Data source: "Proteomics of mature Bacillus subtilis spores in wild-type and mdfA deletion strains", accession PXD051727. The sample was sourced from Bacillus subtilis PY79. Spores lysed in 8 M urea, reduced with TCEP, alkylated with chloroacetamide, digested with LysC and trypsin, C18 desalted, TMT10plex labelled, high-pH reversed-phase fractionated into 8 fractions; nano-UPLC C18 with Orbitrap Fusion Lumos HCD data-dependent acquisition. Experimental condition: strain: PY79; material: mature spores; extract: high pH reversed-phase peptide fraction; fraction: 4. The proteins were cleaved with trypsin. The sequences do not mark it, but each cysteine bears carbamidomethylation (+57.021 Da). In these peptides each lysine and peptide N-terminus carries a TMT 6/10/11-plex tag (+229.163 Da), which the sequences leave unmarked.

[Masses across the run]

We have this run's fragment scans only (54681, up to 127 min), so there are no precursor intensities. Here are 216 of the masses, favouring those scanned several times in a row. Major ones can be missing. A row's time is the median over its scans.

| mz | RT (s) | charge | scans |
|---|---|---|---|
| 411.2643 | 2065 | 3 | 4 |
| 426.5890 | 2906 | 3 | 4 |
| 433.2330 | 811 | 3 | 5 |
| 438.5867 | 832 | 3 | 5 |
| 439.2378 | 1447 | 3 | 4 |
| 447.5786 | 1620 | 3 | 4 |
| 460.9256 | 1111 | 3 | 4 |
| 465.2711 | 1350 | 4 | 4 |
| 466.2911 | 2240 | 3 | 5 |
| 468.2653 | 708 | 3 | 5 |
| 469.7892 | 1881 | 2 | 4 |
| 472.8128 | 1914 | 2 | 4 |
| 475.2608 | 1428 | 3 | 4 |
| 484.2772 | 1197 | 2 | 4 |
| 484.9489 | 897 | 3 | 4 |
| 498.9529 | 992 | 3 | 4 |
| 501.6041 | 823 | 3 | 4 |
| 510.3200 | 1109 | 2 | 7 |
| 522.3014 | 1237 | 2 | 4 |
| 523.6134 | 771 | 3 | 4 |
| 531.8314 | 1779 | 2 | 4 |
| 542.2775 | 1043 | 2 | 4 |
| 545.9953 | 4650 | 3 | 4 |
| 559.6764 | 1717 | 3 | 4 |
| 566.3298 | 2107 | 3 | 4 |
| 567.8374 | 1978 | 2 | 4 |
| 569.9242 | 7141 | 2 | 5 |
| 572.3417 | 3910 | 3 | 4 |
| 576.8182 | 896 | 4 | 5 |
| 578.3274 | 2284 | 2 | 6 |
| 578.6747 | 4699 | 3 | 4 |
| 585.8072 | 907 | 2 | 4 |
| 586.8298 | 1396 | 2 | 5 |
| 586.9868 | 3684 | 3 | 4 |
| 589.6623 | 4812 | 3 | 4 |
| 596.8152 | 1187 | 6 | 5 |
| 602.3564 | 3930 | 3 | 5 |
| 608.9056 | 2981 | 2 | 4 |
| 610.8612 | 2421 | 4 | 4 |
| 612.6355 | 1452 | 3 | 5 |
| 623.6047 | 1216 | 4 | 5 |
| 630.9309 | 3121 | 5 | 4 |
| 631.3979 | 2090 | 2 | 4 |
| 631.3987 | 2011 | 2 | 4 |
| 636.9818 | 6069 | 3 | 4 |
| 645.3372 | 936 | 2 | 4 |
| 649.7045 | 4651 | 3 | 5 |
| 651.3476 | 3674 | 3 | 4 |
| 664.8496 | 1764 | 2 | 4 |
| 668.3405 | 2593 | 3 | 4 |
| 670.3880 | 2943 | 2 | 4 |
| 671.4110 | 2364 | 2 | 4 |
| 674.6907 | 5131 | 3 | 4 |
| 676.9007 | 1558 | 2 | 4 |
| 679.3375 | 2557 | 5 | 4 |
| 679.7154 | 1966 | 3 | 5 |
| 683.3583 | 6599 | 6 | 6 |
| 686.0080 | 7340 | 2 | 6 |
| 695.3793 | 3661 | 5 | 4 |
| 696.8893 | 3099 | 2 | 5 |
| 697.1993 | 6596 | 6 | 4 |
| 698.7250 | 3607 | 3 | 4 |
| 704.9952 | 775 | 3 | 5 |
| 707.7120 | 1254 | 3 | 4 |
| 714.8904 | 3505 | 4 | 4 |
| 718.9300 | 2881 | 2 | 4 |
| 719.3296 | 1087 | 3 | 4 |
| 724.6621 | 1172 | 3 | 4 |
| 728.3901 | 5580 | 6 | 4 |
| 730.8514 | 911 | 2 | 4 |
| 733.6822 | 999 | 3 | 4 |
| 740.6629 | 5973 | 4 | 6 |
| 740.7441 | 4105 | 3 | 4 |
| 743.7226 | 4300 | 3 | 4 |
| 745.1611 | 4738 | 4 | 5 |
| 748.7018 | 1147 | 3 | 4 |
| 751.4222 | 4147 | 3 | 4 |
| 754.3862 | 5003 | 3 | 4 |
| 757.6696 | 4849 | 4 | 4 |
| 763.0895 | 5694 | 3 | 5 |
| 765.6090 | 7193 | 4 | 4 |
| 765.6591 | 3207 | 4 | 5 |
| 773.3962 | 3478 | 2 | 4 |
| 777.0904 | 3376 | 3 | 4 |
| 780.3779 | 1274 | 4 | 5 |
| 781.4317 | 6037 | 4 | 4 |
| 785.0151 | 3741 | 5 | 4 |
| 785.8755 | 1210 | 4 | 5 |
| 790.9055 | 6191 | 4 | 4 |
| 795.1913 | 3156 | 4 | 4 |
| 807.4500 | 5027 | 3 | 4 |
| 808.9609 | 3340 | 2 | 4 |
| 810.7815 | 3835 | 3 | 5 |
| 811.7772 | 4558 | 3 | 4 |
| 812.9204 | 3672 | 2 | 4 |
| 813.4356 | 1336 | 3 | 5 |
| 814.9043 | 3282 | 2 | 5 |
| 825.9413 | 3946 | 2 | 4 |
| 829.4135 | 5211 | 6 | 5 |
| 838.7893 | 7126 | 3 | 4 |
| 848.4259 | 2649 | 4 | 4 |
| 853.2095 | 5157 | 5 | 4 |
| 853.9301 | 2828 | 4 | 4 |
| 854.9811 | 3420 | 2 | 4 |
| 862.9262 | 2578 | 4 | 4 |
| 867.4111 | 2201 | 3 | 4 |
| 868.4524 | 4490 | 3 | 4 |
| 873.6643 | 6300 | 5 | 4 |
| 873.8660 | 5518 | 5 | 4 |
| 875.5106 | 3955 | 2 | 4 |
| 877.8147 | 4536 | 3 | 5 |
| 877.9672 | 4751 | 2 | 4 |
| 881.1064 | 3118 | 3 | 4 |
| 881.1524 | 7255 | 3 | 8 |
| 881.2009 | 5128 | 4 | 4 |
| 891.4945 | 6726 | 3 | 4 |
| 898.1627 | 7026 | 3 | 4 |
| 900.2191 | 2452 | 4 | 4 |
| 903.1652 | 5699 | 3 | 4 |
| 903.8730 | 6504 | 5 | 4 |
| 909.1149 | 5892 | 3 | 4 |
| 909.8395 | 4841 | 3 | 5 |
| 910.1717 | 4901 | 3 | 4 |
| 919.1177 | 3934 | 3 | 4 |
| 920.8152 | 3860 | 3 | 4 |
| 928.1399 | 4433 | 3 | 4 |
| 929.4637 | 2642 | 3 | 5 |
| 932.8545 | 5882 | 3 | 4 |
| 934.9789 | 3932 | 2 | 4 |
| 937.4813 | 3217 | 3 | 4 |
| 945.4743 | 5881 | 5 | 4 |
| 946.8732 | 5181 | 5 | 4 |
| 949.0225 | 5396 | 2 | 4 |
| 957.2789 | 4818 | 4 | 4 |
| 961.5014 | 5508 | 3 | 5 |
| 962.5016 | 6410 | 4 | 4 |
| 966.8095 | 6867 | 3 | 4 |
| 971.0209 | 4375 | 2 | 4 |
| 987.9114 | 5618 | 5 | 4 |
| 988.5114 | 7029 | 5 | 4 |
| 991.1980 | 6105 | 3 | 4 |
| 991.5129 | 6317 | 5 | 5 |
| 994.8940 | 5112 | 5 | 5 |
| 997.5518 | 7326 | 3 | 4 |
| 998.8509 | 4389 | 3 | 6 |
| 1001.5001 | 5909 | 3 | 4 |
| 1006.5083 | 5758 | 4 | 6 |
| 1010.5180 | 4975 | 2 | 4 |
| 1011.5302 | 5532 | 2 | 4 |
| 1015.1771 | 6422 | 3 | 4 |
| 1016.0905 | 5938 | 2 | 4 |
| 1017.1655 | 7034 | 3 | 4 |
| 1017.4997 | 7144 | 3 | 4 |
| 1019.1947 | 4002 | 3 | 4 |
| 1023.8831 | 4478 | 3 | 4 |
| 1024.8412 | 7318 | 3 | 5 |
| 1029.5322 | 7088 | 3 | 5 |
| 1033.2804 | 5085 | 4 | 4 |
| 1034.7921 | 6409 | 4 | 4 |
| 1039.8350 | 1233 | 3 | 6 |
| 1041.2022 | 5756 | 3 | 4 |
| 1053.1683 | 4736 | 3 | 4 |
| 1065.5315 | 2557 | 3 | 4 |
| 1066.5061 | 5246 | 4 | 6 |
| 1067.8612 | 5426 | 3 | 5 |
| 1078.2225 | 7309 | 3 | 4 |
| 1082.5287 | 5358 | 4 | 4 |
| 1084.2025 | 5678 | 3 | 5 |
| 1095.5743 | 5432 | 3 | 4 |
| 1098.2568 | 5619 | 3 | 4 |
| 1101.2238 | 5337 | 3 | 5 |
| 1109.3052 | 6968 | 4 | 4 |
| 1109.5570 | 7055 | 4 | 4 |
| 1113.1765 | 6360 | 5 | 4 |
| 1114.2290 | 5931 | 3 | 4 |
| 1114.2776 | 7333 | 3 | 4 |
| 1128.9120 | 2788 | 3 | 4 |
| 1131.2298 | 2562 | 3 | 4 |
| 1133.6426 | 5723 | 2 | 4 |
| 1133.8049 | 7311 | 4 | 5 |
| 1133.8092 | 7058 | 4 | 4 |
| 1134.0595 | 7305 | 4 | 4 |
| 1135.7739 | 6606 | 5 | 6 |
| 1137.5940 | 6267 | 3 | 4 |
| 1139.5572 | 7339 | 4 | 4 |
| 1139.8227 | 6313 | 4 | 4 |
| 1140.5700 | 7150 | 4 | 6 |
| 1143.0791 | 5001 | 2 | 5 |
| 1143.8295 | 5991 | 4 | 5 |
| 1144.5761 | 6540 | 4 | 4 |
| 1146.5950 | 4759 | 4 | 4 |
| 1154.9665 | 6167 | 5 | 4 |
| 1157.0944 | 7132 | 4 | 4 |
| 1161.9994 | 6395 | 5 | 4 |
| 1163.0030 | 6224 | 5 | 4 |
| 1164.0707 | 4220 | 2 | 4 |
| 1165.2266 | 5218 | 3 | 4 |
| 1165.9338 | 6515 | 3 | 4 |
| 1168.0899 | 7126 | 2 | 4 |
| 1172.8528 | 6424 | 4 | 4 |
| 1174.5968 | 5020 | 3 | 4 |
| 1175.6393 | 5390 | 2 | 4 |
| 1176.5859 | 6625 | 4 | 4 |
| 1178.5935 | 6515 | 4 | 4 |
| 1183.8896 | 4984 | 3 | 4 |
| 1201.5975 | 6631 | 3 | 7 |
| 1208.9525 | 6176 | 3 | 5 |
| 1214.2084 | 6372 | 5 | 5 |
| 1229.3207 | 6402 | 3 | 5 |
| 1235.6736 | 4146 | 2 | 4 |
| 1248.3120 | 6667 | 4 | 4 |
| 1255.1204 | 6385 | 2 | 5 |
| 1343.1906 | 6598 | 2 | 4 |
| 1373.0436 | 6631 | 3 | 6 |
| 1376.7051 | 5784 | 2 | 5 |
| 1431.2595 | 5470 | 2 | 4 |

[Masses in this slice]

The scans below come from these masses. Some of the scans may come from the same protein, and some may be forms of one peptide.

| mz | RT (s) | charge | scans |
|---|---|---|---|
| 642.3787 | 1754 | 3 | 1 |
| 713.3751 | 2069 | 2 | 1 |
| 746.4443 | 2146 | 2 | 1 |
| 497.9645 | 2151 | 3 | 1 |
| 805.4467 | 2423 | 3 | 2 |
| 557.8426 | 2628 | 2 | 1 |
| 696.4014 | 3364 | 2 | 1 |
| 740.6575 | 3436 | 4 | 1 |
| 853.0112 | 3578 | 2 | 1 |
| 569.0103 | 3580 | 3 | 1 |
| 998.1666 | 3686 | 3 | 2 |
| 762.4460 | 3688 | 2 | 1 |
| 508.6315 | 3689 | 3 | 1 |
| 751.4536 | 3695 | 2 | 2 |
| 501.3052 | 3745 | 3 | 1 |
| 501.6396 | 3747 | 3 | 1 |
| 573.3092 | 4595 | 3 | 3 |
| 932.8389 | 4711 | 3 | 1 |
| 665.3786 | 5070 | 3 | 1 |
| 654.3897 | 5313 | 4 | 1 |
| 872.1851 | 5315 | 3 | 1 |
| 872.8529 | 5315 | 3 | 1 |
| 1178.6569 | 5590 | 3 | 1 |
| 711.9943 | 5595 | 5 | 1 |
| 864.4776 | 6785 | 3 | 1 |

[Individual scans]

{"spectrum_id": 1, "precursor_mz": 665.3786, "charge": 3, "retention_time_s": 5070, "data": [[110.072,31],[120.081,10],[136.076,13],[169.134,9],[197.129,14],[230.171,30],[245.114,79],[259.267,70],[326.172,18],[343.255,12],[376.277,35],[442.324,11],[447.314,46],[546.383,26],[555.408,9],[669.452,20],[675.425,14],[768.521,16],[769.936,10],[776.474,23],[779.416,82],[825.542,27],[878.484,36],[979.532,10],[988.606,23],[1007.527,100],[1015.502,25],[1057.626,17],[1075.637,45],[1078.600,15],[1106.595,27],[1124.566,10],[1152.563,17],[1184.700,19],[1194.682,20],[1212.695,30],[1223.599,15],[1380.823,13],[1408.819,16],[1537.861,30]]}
Top candidate: LVLNVGYSHPVEIVPE
Confidence in the match: almost certain, 99%
Source protein: Large ribosomal subunit protein uL6 (rplF, P46898)
Fragment ions: [(110.072, "immonium H"), (136.076, "immonium Y"), (230.171, "whole tag"), (245.114, "y2"), (326.172, "y3-H2O"), (343.255, "b1"), (442.324, "b2"), (555.408, "b3"), (669.452, "b4"), (768.521, "b5"), (825.542, "b6"), (988.606, "b7"), (1057.626, "b8-H2O"), (1075.637, "b8"), (1184.700, "a9"), (1194.682, "b9-H2O"), (1212.695, "b9"), (1380.823, "a11"), (1408.819, "b11"), (1537.861, "b12")]

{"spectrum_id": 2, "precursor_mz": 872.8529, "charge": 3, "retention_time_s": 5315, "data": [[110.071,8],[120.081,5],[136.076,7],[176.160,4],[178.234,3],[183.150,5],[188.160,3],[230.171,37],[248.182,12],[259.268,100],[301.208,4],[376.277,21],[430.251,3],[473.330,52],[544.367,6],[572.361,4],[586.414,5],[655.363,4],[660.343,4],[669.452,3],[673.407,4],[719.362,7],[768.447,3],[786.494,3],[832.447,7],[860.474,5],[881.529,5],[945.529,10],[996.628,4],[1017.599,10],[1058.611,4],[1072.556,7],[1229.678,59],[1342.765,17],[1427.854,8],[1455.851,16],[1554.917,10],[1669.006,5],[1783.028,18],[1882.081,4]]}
Top candidate: AETEKPDLIVLDVM(ox)LPK isolated at M+2
Confidence in the match: almost certain, 99%
Source protein: Alkaline phosphatase synthesis transcriptional regulatory protein PhoP (phoP, P13792)
Fragment ions: [(230.171, "whole tag"), (301.208, "b1"), (376.277, "y1"), (430.251, "b2"), (473.330, "y2"), (586.414, "y3"), (660.343, "b4"), (669.452, "y4-CH4SO"), (996.628, "y7-CH4SO"), (1017.599, "b5"), (1229.678, "b7"), (1342.765, "b8"), (1427.854, "a9"), (1455.851, "b9"), (1554.917, "b10"), (1783.028, "b12")]

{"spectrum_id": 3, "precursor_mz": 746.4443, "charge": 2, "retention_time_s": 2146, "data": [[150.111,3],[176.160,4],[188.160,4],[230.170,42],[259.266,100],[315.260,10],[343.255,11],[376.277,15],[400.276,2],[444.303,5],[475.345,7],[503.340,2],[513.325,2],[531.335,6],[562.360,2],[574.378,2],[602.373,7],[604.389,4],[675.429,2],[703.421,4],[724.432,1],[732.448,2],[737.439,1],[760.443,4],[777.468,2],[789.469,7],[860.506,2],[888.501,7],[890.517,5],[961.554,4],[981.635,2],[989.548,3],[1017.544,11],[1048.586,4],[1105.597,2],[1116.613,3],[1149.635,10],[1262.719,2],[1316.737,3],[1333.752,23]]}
Top candidate: ITSATGQEVK
Confidence in the match: almost certain, 99%
Source protein: Swarming motility protein SwrC (swrC, O31501)
Fragment ions: [(230.170, "whole tag"), (315.260, "a1"), (343.255, "b1"), (376.277, "y1"), (444.303, "b2"), (475.345, "y2"), (503.340, "a3"), (513.325, "b3-H2O"), (531.335, "b3"), (574.378, "a4"), (602.373, "b4"), (604.389, "y3"), (675.429, "a5"), (703.421, "b5"), (732.448, "y4"), (737.439, "prec-H2O++"), (760.443, "b6"), (789.469, "y5"), (860.506, "a7"), (888.501, "b7"), (890.517, "y6"), (961.554, "y7"), (989.548, "a8"), (1017.544, "b8"), (1048.586, "y8"), (1116.613, "b9"), (1149.635, "y9")]

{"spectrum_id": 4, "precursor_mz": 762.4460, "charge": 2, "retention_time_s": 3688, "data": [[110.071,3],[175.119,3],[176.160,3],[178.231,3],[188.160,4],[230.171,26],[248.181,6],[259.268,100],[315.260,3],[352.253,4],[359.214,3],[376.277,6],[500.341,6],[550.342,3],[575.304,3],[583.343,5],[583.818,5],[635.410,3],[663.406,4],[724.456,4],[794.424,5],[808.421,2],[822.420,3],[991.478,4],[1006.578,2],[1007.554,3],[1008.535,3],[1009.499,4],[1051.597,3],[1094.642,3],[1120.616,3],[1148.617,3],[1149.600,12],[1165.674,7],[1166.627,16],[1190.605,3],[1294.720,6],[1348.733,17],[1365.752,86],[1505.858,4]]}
Top candidate: EALQELVNK + a sodium ion in place of a proton (+21.982 Da) (site open)
Confidence in the match: about even, 40%
Source protein: Thioredoxin (trxA, P14949), if the peptide is right
Fragment ions: [(230.171, "whole tag"), (359.214, "b1"), (376.277, "y1"), (583.343, "y8++"), (794.424, "a5"), (822.420, "b5"), (1094.642, "y7"), (1120.616, "a8"), (1148.617, "b8"), (1165.674, "y8")]

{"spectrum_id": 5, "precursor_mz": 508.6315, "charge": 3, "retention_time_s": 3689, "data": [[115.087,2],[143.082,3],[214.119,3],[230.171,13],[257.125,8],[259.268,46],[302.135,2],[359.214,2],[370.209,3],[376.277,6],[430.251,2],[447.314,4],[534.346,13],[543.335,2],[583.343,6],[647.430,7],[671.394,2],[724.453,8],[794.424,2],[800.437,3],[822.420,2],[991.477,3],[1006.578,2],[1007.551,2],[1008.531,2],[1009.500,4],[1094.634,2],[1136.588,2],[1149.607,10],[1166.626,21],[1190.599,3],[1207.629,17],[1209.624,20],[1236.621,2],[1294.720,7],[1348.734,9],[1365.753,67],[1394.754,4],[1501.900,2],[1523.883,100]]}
Top candidate: EALQELVNK + a sodium ion in place of a proton (+21.982 Da) (site open)
Confidence in the match: about even, 40%
Source protein: Thioredoxin (trxA, P14949), if the peptide is right
Fragment ions: [(230.171, "whole tag"), (359.214, "b1"), (376.277, "y1"), (430.251, "b2"), (543.335, "b3"), (583.343, "y8++"), (671.394, "b4"), (794.424, "a5"), (822.420, "b5"), (1094.634, "y7"), (1523.883, "prec")]

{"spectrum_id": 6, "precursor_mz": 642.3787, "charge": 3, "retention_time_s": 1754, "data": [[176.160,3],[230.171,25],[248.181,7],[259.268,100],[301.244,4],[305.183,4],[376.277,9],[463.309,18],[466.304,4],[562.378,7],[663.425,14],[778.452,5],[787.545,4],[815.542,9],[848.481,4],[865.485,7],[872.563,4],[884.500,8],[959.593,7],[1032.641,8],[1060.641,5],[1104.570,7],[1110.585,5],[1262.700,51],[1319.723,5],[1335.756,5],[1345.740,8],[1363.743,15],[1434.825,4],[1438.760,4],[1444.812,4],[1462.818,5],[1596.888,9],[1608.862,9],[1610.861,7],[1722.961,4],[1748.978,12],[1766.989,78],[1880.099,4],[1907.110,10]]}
Top candidate: VKEGSTSDTVSK
Confidence in the match: almost certain, 99%
Source protein: Swarming motility protein SwrC (swrC, O31501)
Fragment ions: [(230.171, "whole tag"), (301.244, "a1"), (376.277, "y1"), (463.309, "y2"), (562.378, "y3"), (663.425, "y4"), (778.452, "y5"), (787.545, "a3"), (815.542, "b3"), (865.485, "y6"), (872.563, "b4"), (959.593, "b5"), (1032.641, "a6"), (1060.641, "b6"), (1110.585, "y9"), (1262.700, "b8"), (1335.756, "a9"), (1345.740, "b9-H2O"), (1363.743, "b9"), (1434.825, "a10"), (1444.812, "b10-H2O"), (1462.818, "b10"), (1596.888, "y11")]

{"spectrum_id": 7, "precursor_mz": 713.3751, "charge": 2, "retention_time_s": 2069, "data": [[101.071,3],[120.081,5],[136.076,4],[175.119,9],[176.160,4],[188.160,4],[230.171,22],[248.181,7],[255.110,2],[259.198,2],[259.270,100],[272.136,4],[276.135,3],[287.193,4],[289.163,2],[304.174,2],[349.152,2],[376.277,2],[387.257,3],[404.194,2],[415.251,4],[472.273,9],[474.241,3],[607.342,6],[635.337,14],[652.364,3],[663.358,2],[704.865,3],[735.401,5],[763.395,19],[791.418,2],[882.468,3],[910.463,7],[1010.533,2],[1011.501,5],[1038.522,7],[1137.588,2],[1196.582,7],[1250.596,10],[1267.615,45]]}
Top candidate: GQGYQFQVNR
Confidence in the match: almost certain, 99%
Source protein: Uncharacterized transcriptional regulatory protein YvcP (yvcP, O06978)
Fragment ions: [(101.071, "immonium Q"), (120.081, "immonium F"), (136.076, "immonium Y"), (175.119, "y1"), (230.171, "whole tag"), (259.198, "a1"), (272.136, "y2-NH3"), (287.193, "b1"), (289.163, "y2"), (349.152, "int. QGY"), (387.257, "a2"), (404.194, "int. QFQ"), (415.251, "b2"), (472.273, "b3"), (607.342, "a4"), (635.337, "b4"), (663.358, "y5"), (704.865, "prec-NH3++"), (735.401, "a5"), (763.395, "b5"), (791.418, "y6"), (882.468, "a6"), (910.463, "b6"), (1010.533, "a7"), (1011.501, "y8"), (1038.522, "b7"), (1137.588, "b8")]

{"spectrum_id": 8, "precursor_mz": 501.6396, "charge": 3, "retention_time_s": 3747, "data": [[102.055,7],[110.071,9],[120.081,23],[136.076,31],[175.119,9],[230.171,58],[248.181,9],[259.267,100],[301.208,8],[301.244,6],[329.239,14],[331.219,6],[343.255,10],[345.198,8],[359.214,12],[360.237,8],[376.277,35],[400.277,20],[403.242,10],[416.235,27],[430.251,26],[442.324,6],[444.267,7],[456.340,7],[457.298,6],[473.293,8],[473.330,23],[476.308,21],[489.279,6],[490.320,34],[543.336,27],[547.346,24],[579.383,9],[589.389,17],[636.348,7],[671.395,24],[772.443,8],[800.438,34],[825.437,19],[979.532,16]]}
Top candidate: EALQELVNK isolated at M+1
Confidence in the match: almost certain, 99%
Source protein: Thioredoxin (trxA, P14949)
Fragment ions: [(102.055, "immonium E"), (230.171, "whole tag"), (331.219, "a1"), (359.214, "b1"), (376.277, "y1"), (430.251, "b2"), (473.293, "y2-NH3"), (490.320, "y2"), (543.336, "b3"), (589.389, "y3"), (671.395, "b4"), (772.443, "a5"), (800.438, "b5")]

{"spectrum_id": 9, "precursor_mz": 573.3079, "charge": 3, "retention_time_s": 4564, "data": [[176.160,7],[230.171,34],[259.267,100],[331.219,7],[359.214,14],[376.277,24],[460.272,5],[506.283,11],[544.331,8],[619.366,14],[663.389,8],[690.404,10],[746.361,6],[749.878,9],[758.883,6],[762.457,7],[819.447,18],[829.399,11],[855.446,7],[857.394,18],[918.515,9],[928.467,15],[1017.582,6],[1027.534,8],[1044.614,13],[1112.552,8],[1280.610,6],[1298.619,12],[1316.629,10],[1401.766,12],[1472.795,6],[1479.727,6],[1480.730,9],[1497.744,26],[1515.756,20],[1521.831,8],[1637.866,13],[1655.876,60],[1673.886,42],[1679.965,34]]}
Top candidate: EDFSTFSLEGK
Confidence in the match: about even, 50%
Source protein: Uncharacterized protein (SC09_contig8orf00225, A0A0D1KN28), if the peptide is right
Fragment ions: [(230.171, "whole tag"), (331.219, "a1"), (359.214, "b1"), (376.277, "y1"), (544.331, "y3-H2O"), (762.457, "y5")]

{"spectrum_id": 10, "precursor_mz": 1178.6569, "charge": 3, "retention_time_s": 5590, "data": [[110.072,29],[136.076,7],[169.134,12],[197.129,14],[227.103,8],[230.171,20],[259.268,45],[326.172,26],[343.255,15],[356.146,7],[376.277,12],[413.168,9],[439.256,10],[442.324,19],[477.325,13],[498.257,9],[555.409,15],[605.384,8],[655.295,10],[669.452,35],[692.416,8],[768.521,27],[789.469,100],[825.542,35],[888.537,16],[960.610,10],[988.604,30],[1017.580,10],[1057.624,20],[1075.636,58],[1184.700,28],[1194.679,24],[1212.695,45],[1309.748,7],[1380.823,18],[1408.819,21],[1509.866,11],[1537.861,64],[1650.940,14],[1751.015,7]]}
Against scan 1, the neutral mass is about 1539.83 Da heavier. Recurring here: that scan's b4, b5, b6, b7, b8, b9, b11 and b12.
Top candidate: LVLNVGYSHPVEIVPEEGIEIEVPSQTK
Confidence in the match: almost certain, 99%
Source protein: Large ribosomal subunit protein uL6 (rplF, P46898)
Fragment ions: [(110.072, "immonium H"), (136.076, "immonium Y"), (169.134, "int. PV-CO"), (197.129, "int. PV"), (227.103, "int. PE"), (230.171, "whole tag"), (326.172, "int. PVE"), (343.255, "b1"), (356.146, "int. PEE"), (376.277, "y1"), (413.168, "int. PEEG"), (439.256, "int. PVEI"), (442.324, "b2"), (477.325, "y2"), (555.409, "b3"), (605.384, "y3"), (655.295, "int. PEEGIE"), (669.452, "b4"), (692.416, "y4"), (768.521, "b5"), (789.469, "y5"), (825.542, "b6"), (888.537, "y6"), (960.610, "a7"), (988.604, "b7"), (1017.580, "y7"), (1057.624, "b8-H2O"), (1075.636, "b8"), (1184.700, "a9"), (1194.679, "b9-H2O"), (1212.695, "b9"), (1309.748, "b10"), (1380.823, "a11"), (1408.819, "b11"), (1509.866, "a12"), (1537.861, "b12"), (1650.940, "b13")]

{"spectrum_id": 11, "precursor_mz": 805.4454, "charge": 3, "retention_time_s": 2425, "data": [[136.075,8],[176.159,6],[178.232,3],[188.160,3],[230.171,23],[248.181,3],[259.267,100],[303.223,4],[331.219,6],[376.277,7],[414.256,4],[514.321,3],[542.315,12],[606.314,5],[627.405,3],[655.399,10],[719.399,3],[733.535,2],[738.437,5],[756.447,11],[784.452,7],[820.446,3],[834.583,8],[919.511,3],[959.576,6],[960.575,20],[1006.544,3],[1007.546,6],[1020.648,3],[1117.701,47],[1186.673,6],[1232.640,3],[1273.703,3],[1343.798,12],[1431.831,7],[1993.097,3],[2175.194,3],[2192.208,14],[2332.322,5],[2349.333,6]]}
Top candidate: TM(ox)QLTYSPEPGETKK isolated at M+1
Confidence in the match: about even, 50%
Runners-up: TM(ox)QITYSPEPGETKK isolated at M+1 [about even, 50%]
Mass alone cannot separate the I and L versions.
Source protein: Swarming motility protein SwrC (swrC, O31501)
Fragment ions, assuming the first: [(136.075, "immonium Y"), (230.171, "whole tag"), (303.223, "a1"), (331.219, "b1"), (376.277, "y1"), (414.256, "b2-CH4SO"), (542.315, "b3-CH4SO"), (606.314, "b3"), (655.399, "b4-CH4SO"), (719.399, "b4"), (733.535, "y2"), (756.447, "b5-CH4SO"), (820.446, "b5"), (834.583, "y3"), (919.511, "b6-CH4SO"), (1006.544, "b7-CH4SO"), (1007.546, "b7-CH4SO M+1"), (1020.648, "y5"), (1117.701, "y6"), (1232.640, "b9-CH4SO"), (1343.798, "y8")]

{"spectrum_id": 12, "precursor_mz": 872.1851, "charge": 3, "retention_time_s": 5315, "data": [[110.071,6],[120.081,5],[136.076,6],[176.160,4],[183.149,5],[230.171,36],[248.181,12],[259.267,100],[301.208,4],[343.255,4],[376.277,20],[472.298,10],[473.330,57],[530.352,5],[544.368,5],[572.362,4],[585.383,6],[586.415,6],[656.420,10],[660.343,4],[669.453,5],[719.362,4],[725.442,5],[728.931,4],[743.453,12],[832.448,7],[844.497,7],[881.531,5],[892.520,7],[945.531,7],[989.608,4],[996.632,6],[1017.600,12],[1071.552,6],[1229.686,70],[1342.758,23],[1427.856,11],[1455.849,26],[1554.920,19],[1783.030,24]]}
Top candidate: AETEKPDLIVLDVM(ox)LPK
Confidence in the match: almost certain, 99%
Source protein: Alkaline phosphatase synthesis transcriptional regulatory protein PhoP (phoP, P13792)
Fragment ions: [(230.171, "whole tag"), (301.208, "b1"), (376.277, "y1"), (473.330, "y2"), (586.415, "y3"), (660.343, "b4"), (669.453, "y4-CH4SO"), (989.608, "a5"), (996.632, "y7-CH4SO"), (1017.600, "b5"), (1229.686, "b7"), (1342.758, "b8"), (1427.856, "a9"), (1455.849, "b9"), (1554.920, "b10"), (1783.030, "b12")]

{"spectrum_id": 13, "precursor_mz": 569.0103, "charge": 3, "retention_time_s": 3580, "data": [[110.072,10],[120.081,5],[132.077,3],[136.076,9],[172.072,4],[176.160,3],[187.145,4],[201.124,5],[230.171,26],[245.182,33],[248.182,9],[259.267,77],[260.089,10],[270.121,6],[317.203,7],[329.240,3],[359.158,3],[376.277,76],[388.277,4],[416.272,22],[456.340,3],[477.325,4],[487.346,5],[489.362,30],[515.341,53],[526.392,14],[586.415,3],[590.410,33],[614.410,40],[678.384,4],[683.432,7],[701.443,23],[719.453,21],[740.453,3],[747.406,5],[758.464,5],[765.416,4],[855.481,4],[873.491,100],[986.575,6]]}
Top candidate: SVVVSGDIETIK
Confidence in the match: almost certain, 99%
Source protein: Swarming motility protein SwrC (swrC, O31501)
Fragment ions: [(230.171, "whole tag"), (245.182, "y2++"), (260.089, "int. SGD"), (317.203, "b1"), (359.158, "int. VSGD"), (376.277, "y1"), (388.277, "a2"), (416.272, "b2"), (487.346, "a3"), (489.362, "y2"), (515.341, "b3"), (586.415, "a4"), (590.410, "y3"), (614.410, "b4"), (683.432, "b5-H2O"), (701.443, "b5"), (719.453, "y4"), (740.453, "b6-H2O"), (758.464, "b6"), (855.481, "b7-H2O"), (873.491, "b7"), (986.575, "b8")]

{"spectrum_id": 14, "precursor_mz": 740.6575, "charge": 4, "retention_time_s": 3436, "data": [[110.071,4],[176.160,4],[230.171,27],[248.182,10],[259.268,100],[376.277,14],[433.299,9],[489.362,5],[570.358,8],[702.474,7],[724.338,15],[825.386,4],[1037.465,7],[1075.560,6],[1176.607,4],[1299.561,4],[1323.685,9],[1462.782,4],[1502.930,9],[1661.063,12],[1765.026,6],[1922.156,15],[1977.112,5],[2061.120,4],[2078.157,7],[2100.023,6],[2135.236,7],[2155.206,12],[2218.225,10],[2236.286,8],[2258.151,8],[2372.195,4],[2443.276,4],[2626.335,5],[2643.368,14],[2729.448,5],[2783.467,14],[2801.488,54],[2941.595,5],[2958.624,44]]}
Top candidate: YESDTPDFDKEKDNVLK
Confidence in the match: almost certain, 99%
Source protein: Swarming motility protein SwrC (swrC, O31501)
Fragment ions: [(230.171, "whole tag"), (376.277, "y1"), (489.362, "y2"), (702.474, "y4"), (724.338, "b4"), (825.386, "b5"), (1037.465, "b7"), (1299.561, "b9"), (1661.063, "y8"), (2135.236, "y12"), (2236.286, "y13"), (2258.151, "b13"), (2372.195, "b14")]

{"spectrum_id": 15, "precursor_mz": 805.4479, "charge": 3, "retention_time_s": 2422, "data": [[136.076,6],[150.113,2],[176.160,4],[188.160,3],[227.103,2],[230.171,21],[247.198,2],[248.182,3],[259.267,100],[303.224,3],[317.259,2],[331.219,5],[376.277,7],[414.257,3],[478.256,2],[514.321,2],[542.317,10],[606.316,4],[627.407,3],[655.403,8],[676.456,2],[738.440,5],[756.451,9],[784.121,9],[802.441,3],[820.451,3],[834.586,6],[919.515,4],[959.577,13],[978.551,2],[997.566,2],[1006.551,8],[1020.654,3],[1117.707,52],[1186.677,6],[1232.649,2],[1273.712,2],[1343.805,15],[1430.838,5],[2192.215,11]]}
Top candidate: TM(ox)QLTYSPEPGETKK isolated at M+1
Confidence in the match: about even, 50%
Runners-up: TM(ox)QITYSPEPGETKK isolated at M+1 [about even, 50%]
Mass alone cannot separate the I and L versions.
Source protein: Swarming motility protein SwrC (swrC, O31501)
Fragment ions, assuming the first: [(136.076, "immonium Y"), (230.171, "whole tag"), (303.224, "a1"), (331.219, "b1"), (376.277, "y1"), (414.257, "b2-CH4SO"), (478.256, "b2"), (542.317, "b3-CH4SO"), (606.316, "b3"), (655.403, "b4-CH4SO"), (756.451, "b5-CH4SO"), (802.441, "b5-H2O"), (820.451, "b5"), (834.586, "y3"), (919.515, "b6-CH4SO"), (1006.551, "b7-CH4SO"), (1020.654, "y5"), (1117.707, "y6"), (1232.649, "b9-CH4SO"), (1343.805, "y8"), (1430.838, "y9")]

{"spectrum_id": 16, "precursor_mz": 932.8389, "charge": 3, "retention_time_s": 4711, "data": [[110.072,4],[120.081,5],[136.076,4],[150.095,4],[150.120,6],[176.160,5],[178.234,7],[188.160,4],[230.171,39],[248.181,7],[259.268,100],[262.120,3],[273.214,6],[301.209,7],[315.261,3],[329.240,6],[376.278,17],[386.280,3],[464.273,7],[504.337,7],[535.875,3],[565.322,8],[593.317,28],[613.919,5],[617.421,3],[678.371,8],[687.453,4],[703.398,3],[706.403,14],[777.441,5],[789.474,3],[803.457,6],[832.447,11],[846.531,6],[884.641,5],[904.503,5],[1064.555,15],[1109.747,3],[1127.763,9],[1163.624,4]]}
Top candidate: VYADVTGEVTSDNVTAVSAAIQK
Confidence in the match: highly likely, 90%
Source protein: Swarming motility protein SwrC (swrC, O31501)
Fragment ions: [(136.076, "immonium Y"), (230.171, "whole tag"), (329.240, "b1"), (376.278, "y1"), (504.337, "y2"), (617.421, "y3"), (678.371, "b4"), (777.441, "b5"), (846.531, "y6"), (1064.555, "b8"), (1163.624, "b9")]

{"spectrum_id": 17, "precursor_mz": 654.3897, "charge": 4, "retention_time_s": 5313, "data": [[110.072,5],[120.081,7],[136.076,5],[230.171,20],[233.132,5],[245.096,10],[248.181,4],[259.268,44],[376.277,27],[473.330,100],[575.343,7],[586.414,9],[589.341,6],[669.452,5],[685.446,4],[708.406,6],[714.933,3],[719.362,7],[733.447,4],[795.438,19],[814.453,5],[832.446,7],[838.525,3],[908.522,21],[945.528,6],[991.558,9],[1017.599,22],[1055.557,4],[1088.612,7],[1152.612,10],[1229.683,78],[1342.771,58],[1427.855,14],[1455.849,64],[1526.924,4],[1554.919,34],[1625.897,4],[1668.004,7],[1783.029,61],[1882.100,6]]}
The same neutral mass as scan 12, at another charge and at about the same time. The peaks in common include that scan's b7, b8, b9, b10, b12, y1, y2 and y3.
Top candidate: AETEKPDLIVLDVM(ox)LPK
Confidence in the match: almost certain, 99%
Source protein: Alkaline phosphatase synthesis transcriptional regulatory protein PhoP (phoP, P13792)
Fragment ions: [(230.171, "whole tag"), (376.277, "y1"), (473.330, "y2"), (586.414, "y3"), (669.452, "y4-CH4SO"), (733.447, "y4"), (1017.599, "b5"), (1229.683, "b7"), (1342.771, "b8"), (1427.855, "a9"), (1455.849, "b9"), (1526.924, "a10"), (1554.919, "b10"), (1668.004, "b11"), (1783.029, "b12"), (1882.100, "b13")]

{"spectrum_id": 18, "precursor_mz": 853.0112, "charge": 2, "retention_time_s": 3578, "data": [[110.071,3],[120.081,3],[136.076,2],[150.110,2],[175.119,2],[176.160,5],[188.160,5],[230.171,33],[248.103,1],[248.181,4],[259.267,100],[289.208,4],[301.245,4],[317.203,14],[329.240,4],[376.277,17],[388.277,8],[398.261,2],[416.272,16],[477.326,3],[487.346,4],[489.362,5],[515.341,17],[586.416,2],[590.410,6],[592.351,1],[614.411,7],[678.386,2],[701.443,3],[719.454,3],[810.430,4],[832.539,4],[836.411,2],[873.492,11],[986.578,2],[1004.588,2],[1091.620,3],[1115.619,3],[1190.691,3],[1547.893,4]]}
Same neutral mass as scan 13, in a different charge state and at about the same time. Shared peaks include that scan's b4, b5, b7, b8, y1, y2, y3 and y4.
Top candidate: SVVVSGDIETIK
Confidence in the match: almost certain, 99%
Source protein: Swarming motility protein SwrC (swrC, O31501)
Fragment ions: [(230.171, "whole tag"), (289.208, "a1"), (317.203, "b1"), (376.277, "y1"), (388.277, "a2"), (398.261, "b2-H2O"), (416.272, "b2"), (487.346, "a3"), (489.362, "y2"), (515.341, "b3"), (586.416, "a4"), (590.410, "y3"), (614.411, "b4"), (701.443, "b5"), (719.454, "y4"), (832.539, "y5"), (873.492, "b7"), (986.578, "b8"), (1004.588, "y7"), (1091.620, "y8"), (1115.619, "b9"), (1190.691, "y9")]

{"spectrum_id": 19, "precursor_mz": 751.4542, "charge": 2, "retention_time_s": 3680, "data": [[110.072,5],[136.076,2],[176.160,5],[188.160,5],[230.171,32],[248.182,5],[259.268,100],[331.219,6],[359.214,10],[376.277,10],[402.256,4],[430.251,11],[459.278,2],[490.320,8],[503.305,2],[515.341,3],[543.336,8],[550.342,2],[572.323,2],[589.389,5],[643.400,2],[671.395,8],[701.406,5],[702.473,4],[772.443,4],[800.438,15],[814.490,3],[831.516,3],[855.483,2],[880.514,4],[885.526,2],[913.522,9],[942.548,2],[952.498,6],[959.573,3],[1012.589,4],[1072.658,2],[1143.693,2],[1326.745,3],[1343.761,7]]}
Top candidate: EALQELVNK
Confidence in the match: almost certain, 99%
Source protein: Thioredoxin (trxA, P14949)
Fragment ions: [(230.171, "whole tag"), (331.219, "a1"), (359.214, "b1"), (376.277, "y1"), (402.256, "a2"), (430.251, "b2"), (490.320, "y2"), (515.341, "a3"), (543.336, "b3"), (589.389, "y3"), (643.400, "a4"), (671.395, "b4"), (702.473, "y4"), (772.443, "a5"), (800.438, "b5"), (814.490, "y5-NH3"), (831.516, "y5"), (885.526, "a6"), (913.522, "b6"), (942.548, "y6-NH3"), (959.573, "y6"), (1012.589, "b7"), (1072.658, "y7"), (1143.693, "y8")]

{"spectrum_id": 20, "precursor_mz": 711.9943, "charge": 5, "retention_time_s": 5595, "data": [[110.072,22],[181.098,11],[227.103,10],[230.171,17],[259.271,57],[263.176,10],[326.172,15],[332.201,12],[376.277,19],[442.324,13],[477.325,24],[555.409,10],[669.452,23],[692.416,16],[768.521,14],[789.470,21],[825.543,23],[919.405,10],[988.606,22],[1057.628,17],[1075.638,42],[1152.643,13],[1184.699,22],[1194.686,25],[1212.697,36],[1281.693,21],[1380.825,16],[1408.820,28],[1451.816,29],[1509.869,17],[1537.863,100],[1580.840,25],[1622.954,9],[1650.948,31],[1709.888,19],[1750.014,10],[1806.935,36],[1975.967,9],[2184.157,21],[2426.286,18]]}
Against scan 10, this peptide measures about 21.99 Da heavier. Shared peaks include scan 10's b9, b11, b12, b13, y1, y2, y4 and y5.
Top candidate: LVLNVGYSHPVEIVPEEGIEIEVPSQTK with a sodium ion in place of a proton (+21.982 Da) (unlocalised)
Confidence in the match: highly likely, 90%
Source protein: Large ribosomal subunit protein uL6 (rplF, P46898)
Fragment ions: [(110.072, "immonium H"), (227.103, "int. PE"), (230.171, "whole tag"), (326.172, "int. PVE"), (376.277, "y1"), (442.324, "b2"), (477.325, "y2"), (555.409, "b3"), (669.452, "b4"), (692.416, "y4"), (768.521, "b5"), (789.470, "y5"), (825.543, "b6"), (988.606, "b7"), (1057.628, "b8-H2O"), (1075.638, "b8"), (1152.643, "y8"), (1184.699, "a9"), (1194.686, "b9-H2O"), (1212.697, "b9"), (1281.693, "y9"), (1380.825, "a11"), (1408.820, "b11"), (1509.869, "a12"), (1537.863, "b12"), (1580.840, "y12"), (1622.954, "a13"), (1650.948, "b13"), (1709.888, "y13"), (1750.014, "b14"), (1806.935, "y14")]

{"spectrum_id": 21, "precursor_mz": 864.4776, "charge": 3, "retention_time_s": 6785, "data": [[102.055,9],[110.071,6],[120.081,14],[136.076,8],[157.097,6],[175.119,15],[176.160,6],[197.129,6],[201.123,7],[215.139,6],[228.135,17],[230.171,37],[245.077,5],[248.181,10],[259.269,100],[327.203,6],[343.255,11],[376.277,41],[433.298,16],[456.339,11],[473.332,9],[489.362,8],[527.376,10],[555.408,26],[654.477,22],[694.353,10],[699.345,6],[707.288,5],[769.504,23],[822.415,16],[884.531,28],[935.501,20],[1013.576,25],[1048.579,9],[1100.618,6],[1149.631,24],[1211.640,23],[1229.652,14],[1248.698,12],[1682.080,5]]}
Top candidate: ILVVDDEESIVTLLQYNLER isolated at M+1
Confidence in the match: almost certain, 99%
Source protein: Alkaline phosphatase synthesis transcriptional regulatory protein PhoP (phoP, P13792)
Fragment ions: [(102.055, "immonium E"), (136.076, "immonium Y"), (175.119, "y1"), (197.129, "int. TL-H2O"), (201.123, "int. SI"), (215.139, "int. TL"), (228.135, "int. NL"), (230.171, "whole tag"), (245.077, "int. DE"), (343.255, "b1"), (456.339, "b2"), (555.408, "b3"), (654.477, "b4"), (694.353, "y5"), (769.504, "b5"), (822.415, "y6"), (884.531, "b6"), (935.501, "y7"), (1013.576, "b7"), (1048.579, "y8"), (1149.631, "y9"), (1211.640, "b9-H2O"), (1229.652, "b9"), (1248.698, "y10")]

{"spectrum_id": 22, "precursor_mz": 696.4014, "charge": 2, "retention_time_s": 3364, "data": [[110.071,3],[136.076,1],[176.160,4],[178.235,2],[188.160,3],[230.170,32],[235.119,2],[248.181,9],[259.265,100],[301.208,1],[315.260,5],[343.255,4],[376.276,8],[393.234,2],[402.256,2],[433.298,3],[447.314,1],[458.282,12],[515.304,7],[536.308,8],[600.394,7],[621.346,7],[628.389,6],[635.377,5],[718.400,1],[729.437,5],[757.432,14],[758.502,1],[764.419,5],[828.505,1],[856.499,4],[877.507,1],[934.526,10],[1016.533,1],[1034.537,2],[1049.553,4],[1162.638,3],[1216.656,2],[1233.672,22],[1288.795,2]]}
Top candidate: LDGIEVCK
Confidence in the match: almost certain, 99%
Source protein: Alkaline phosphatase synthesis transcriptional regulatory protein PhoP (phoP, P13792)
Fragment ions: [(230.170, "whole tag"), (315.260, "a1"), (343.255, "b1"), (376.276, "y1"), (458.282, "b2"), (515.304, "b3"), (536.308, "y2"), (600.394, "a4"), (628.389, "b4"), (635.377, "y3"), (729.437, "a5"), (757.432, "b5"), (764.419, "y4"), (828.505, "a6"), (856.499, "b6"), (877.507, "y5"), (934.526, "y6"), (1016.533, "b7"), (1049.553, "y7")]

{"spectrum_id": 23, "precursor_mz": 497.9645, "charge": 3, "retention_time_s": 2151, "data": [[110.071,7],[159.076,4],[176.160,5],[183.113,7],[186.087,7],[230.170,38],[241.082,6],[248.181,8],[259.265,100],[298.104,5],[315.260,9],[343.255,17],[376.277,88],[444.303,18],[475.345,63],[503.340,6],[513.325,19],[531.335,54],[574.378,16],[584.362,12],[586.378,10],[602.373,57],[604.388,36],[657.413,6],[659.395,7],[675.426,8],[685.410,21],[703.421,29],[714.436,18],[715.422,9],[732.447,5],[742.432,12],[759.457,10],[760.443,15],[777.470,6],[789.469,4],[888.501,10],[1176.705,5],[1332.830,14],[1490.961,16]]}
The same neutral mass as scan 3, in a different charge state and at about the same time. Shared peaks include that scan's b5, b6, b7, y1, y2, y3, y4 and y5.
Top candidate: ITSATGQEVK
Confidence in the match: almost certain, 99%
Source protein: Swarming motility protein SwrC (swrC, O31501)
Fragment ions: [(159.076, "int. SA"), (186.087, "int. GQ"), (230.170, "whole tag"), (315.260, "a1"), (343.255, "b1"), (376.277, "y1"), (444.303, "b2"), (475.345, "y2"), (503.340, "a3"), (513.325, "b3-H2O"), (531.335, "b3"), (574.378, "a4"), (584.362, "b4-H2O"), (586.378, "y3-H2O"), (602.373, "b4"), (604.388, "y3"), (675.426, "a5"), (685.410, "b5-H2O"), (703.421, "b5"), (714.436, "y4-H2O"), (715.422, "y4-NH3"), (732.447, "y4"), (742.432, "b6-H2O"), (760.443, "b6"), (789.469, "y5"), (888.501, "b7")]

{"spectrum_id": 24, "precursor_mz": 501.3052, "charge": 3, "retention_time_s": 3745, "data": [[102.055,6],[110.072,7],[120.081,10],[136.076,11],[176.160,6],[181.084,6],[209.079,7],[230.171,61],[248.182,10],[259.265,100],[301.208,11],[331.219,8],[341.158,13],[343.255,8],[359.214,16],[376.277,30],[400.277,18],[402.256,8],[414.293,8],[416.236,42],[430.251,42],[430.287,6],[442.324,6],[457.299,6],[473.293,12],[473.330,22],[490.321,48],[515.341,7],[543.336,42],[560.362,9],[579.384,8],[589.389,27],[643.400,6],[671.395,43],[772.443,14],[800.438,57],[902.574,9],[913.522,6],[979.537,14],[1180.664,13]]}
The same neutral mass as scan 19, in a different charge state. Recurring here: that scan's b2, b3, b4, b5, b6, y1, y2 and y3.
Top candidate: EALQELVNK
Confidence in the match: almost certain, 99%
Source protein: Thioredoxin (trxA, P14949)
Fragment ions: [(102.055, "immonium E"), (230.171, "whole tag"), (331.219, "a1"), (359.214, "b1"), (376.277, "y1"), (402.256, "a2"), (430.251, "b2"), (473.293, "y2-NH3"), (490.321, "y2"), (515.341, "a3"), (543.336, "b3"), (589.389, "y3"), (643.400, "a4"), (671.395, "b4"), (772.443, "a5"), (800.438, "b5"), (913.522, "b6")]

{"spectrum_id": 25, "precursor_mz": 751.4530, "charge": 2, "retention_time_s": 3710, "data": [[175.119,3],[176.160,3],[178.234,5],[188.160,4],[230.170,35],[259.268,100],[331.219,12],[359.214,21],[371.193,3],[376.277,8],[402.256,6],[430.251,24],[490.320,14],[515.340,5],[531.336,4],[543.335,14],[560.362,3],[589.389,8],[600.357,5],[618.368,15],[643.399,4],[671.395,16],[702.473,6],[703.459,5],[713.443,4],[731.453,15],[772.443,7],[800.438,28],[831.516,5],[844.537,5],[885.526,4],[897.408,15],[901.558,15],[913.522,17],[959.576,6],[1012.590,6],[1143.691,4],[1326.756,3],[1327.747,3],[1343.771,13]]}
The same neutral mass as scan 24, at another charge. Shared peaks include scan 24's b2, b3, b4, b5, b6, y1, y2 and y3.
Top candidate: EALQELVNK
Confidence in the match: almost certain, 99%
Source protein: Thioredoxin (trxA, P14949)
Fragment ions: [(230.170, "whole tag"), (331.219, "a1"), (359.214, "b1"), (371.193, "int. LQE"), (376.277, "y1"), (402.256, "a2"), (430.251, "b2"), (490.320, "y2"), (515.340, "a3"), (543.335, "b3"), (589.389, "y3"), (643.399, "a4"), (671.395, "b4"), (702.473, "y4"), (772.443, "a5"), (800.438, "b5"), (831.516, "y5"), (885.526, "a6"), (913.522, "b6"), (959.576, "y6"), (1012.590, "b7"), (1143.691, "y8")]

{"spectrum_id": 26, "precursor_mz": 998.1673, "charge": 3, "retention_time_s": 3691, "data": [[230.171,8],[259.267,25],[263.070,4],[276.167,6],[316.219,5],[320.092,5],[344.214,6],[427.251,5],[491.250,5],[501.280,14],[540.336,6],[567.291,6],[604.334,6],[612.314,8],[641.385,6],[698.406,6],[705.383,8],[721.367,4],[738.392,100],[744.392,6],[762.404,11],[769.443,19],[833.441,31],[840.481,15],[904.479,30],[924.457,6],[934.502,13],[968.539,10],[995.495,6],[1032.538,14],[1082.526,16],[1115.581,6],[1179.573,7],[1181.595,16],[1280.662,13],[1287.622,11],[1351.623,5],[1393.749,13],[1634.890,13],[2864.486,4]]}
Top candidate: not identified

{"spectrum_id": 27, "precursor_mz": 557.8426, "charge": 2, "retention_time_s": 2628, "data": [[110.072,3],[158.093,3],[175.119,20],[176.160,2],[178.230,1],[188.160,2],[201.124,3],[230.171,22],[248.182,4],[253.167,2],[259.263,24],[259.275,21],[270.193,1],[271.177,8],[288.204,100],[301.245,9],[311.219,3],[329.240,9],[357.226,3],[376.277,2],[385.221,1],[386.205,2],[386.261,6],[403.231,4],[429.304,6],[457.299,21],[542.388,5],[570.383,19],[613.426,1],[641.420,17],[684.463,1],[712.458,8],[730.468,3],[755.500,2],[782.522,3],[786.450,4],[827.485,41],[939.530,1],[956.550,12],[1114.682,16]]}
Top candidate: VGAIAAN(deam)IR
Confidence in the match: almost certain, 99%
Source protein: Large ribosomal subunit protein uL6 (rplF, P46898)
Fragment ions: [(158.093, "y1-NH3"), (175.119, "y1"), (230.171, "whole tag"), (270.193, "y2-H2O"), (271.177, "y2-NH3"), (288.204, "y2"), (301.245, "a1"), (329.240, "b1"), (385.221, "y3-H2O"), (386.205, "y3-NH3"), (386.261, "b2"), (403.231, "y3"), (429.304, "a3"), (457.299, "b3"), (542.388, "a4"), (570.383, "b4"), (613.426, "a5"), (641.420, "b5"), (684.463, "a6"), (712.458, "b6"), (786.450, "y8"), (827.485, "b7"), (1114.682, "prec")]

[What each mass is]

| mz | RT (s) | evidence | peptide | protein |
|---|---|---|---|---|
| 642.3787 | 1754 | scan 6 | VKEGSTSDTVSK | swrC |
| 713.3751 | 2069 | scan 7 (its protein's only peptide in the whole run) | GQGYQFQVNR | yvcP (rests on one peptide) |
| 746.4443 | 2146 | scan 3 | ITSATGQEVK | swrC |
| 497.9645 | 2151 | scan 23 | ITSATGQEVK | swrC |
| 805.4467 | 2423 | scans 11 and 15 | TM(ox)QLTYSPEPGETKK isolated at M+1 (I or L uncertain) | swrC |
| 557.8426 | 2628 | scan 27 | VGAIAAN(deam)IR | rplF |
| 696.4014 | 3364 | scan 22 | LDGIEVCK | phoP |
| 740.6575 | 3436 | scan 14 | YESDTPDFDKEKDNVLK | swrC |
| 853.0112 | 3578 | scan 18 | SVVVSGDIETIK | swrC |
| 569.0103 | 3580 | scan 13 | SVVVSGDIETIK | swrC |
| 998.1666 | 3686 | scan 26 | unknown | - |
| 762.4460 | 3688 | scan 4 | EALQELVNK with a sodium ion in place of a proton (+21.982 Da) (unlocalised) (only a guess) | trxA, if the peptide is right |
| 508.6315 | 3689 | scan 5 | EALQELVNK with a sodium ion in place of a proton (+21.982 Da); the site is not settled (only a guess) | trxA, if the peptide is right |
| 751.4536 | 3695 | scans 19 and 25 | EALQELVNK | trxA |
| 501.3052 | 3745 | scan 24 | EALQELVNK | trxA |
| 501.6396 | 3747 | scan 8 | EALQELVNK isolated at M+1 | trxA |
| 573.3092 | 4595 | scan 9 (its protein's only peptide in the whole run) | EDFSTFSLEGK (only a guess) | Uncharacterized protein (A0A0D1KN28), if the peptide is right (rests on one peptide) |
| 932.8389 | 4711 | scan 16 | VYADVTGEVTSDNVTAVSAAIQK | swrC |
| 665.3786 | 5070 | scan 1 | LVLNVGYSHPVEIVPE | rplF |
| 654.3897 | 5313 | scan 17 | AETEKPDLIVLDVM(ox)LPK | phoP |
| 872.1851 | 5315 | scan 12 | AETEKPDLIVLDVM(ox)LPK | phoP |
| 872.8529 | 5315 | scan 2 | AETEKPDLIVLDVM(ox)LPK isolated at M+2 | phoP |
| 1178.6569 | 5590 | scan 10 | LVLNVGYSHPVEIVPEEGIEIEVPSQTK | rplF |
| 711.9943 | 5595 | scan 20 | LVLNVGYSHPVEIVPEEGIEIEVPSQTK with a sodium ion in place of a proton (+21.982 Da) (unlocalised) | rplF |
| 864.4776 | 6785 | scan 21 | ILVVDDEESIVTLLQYNLER isolated at M+1 | phoP |

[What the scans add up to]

- Scans 1, 10, 20 and 27: 3 peptides of Large ribosomal subunit protein uL6 (rplF, P46898). These scans cover residues 104-131 and 142-150 of its 179 residues.
- Scans 2, 12, 17, 21 and 22: 3 peptides of Alkaline phosphatase synthesis transcriptional regulatory protein PhoP (phoP, P13792). These scans cover residues 5-24 and 42-66 of its 240 residues.
- Scans 3, 6, 11, 13, 14, 15, 16, 18 and 23: 6 peptides of Swarming motility protein SwrC (swrC, O31501). These scans cover residues 226-237, 592-606, 652-668, 800-809, 816-827 and 832-854 of its 1052 residues.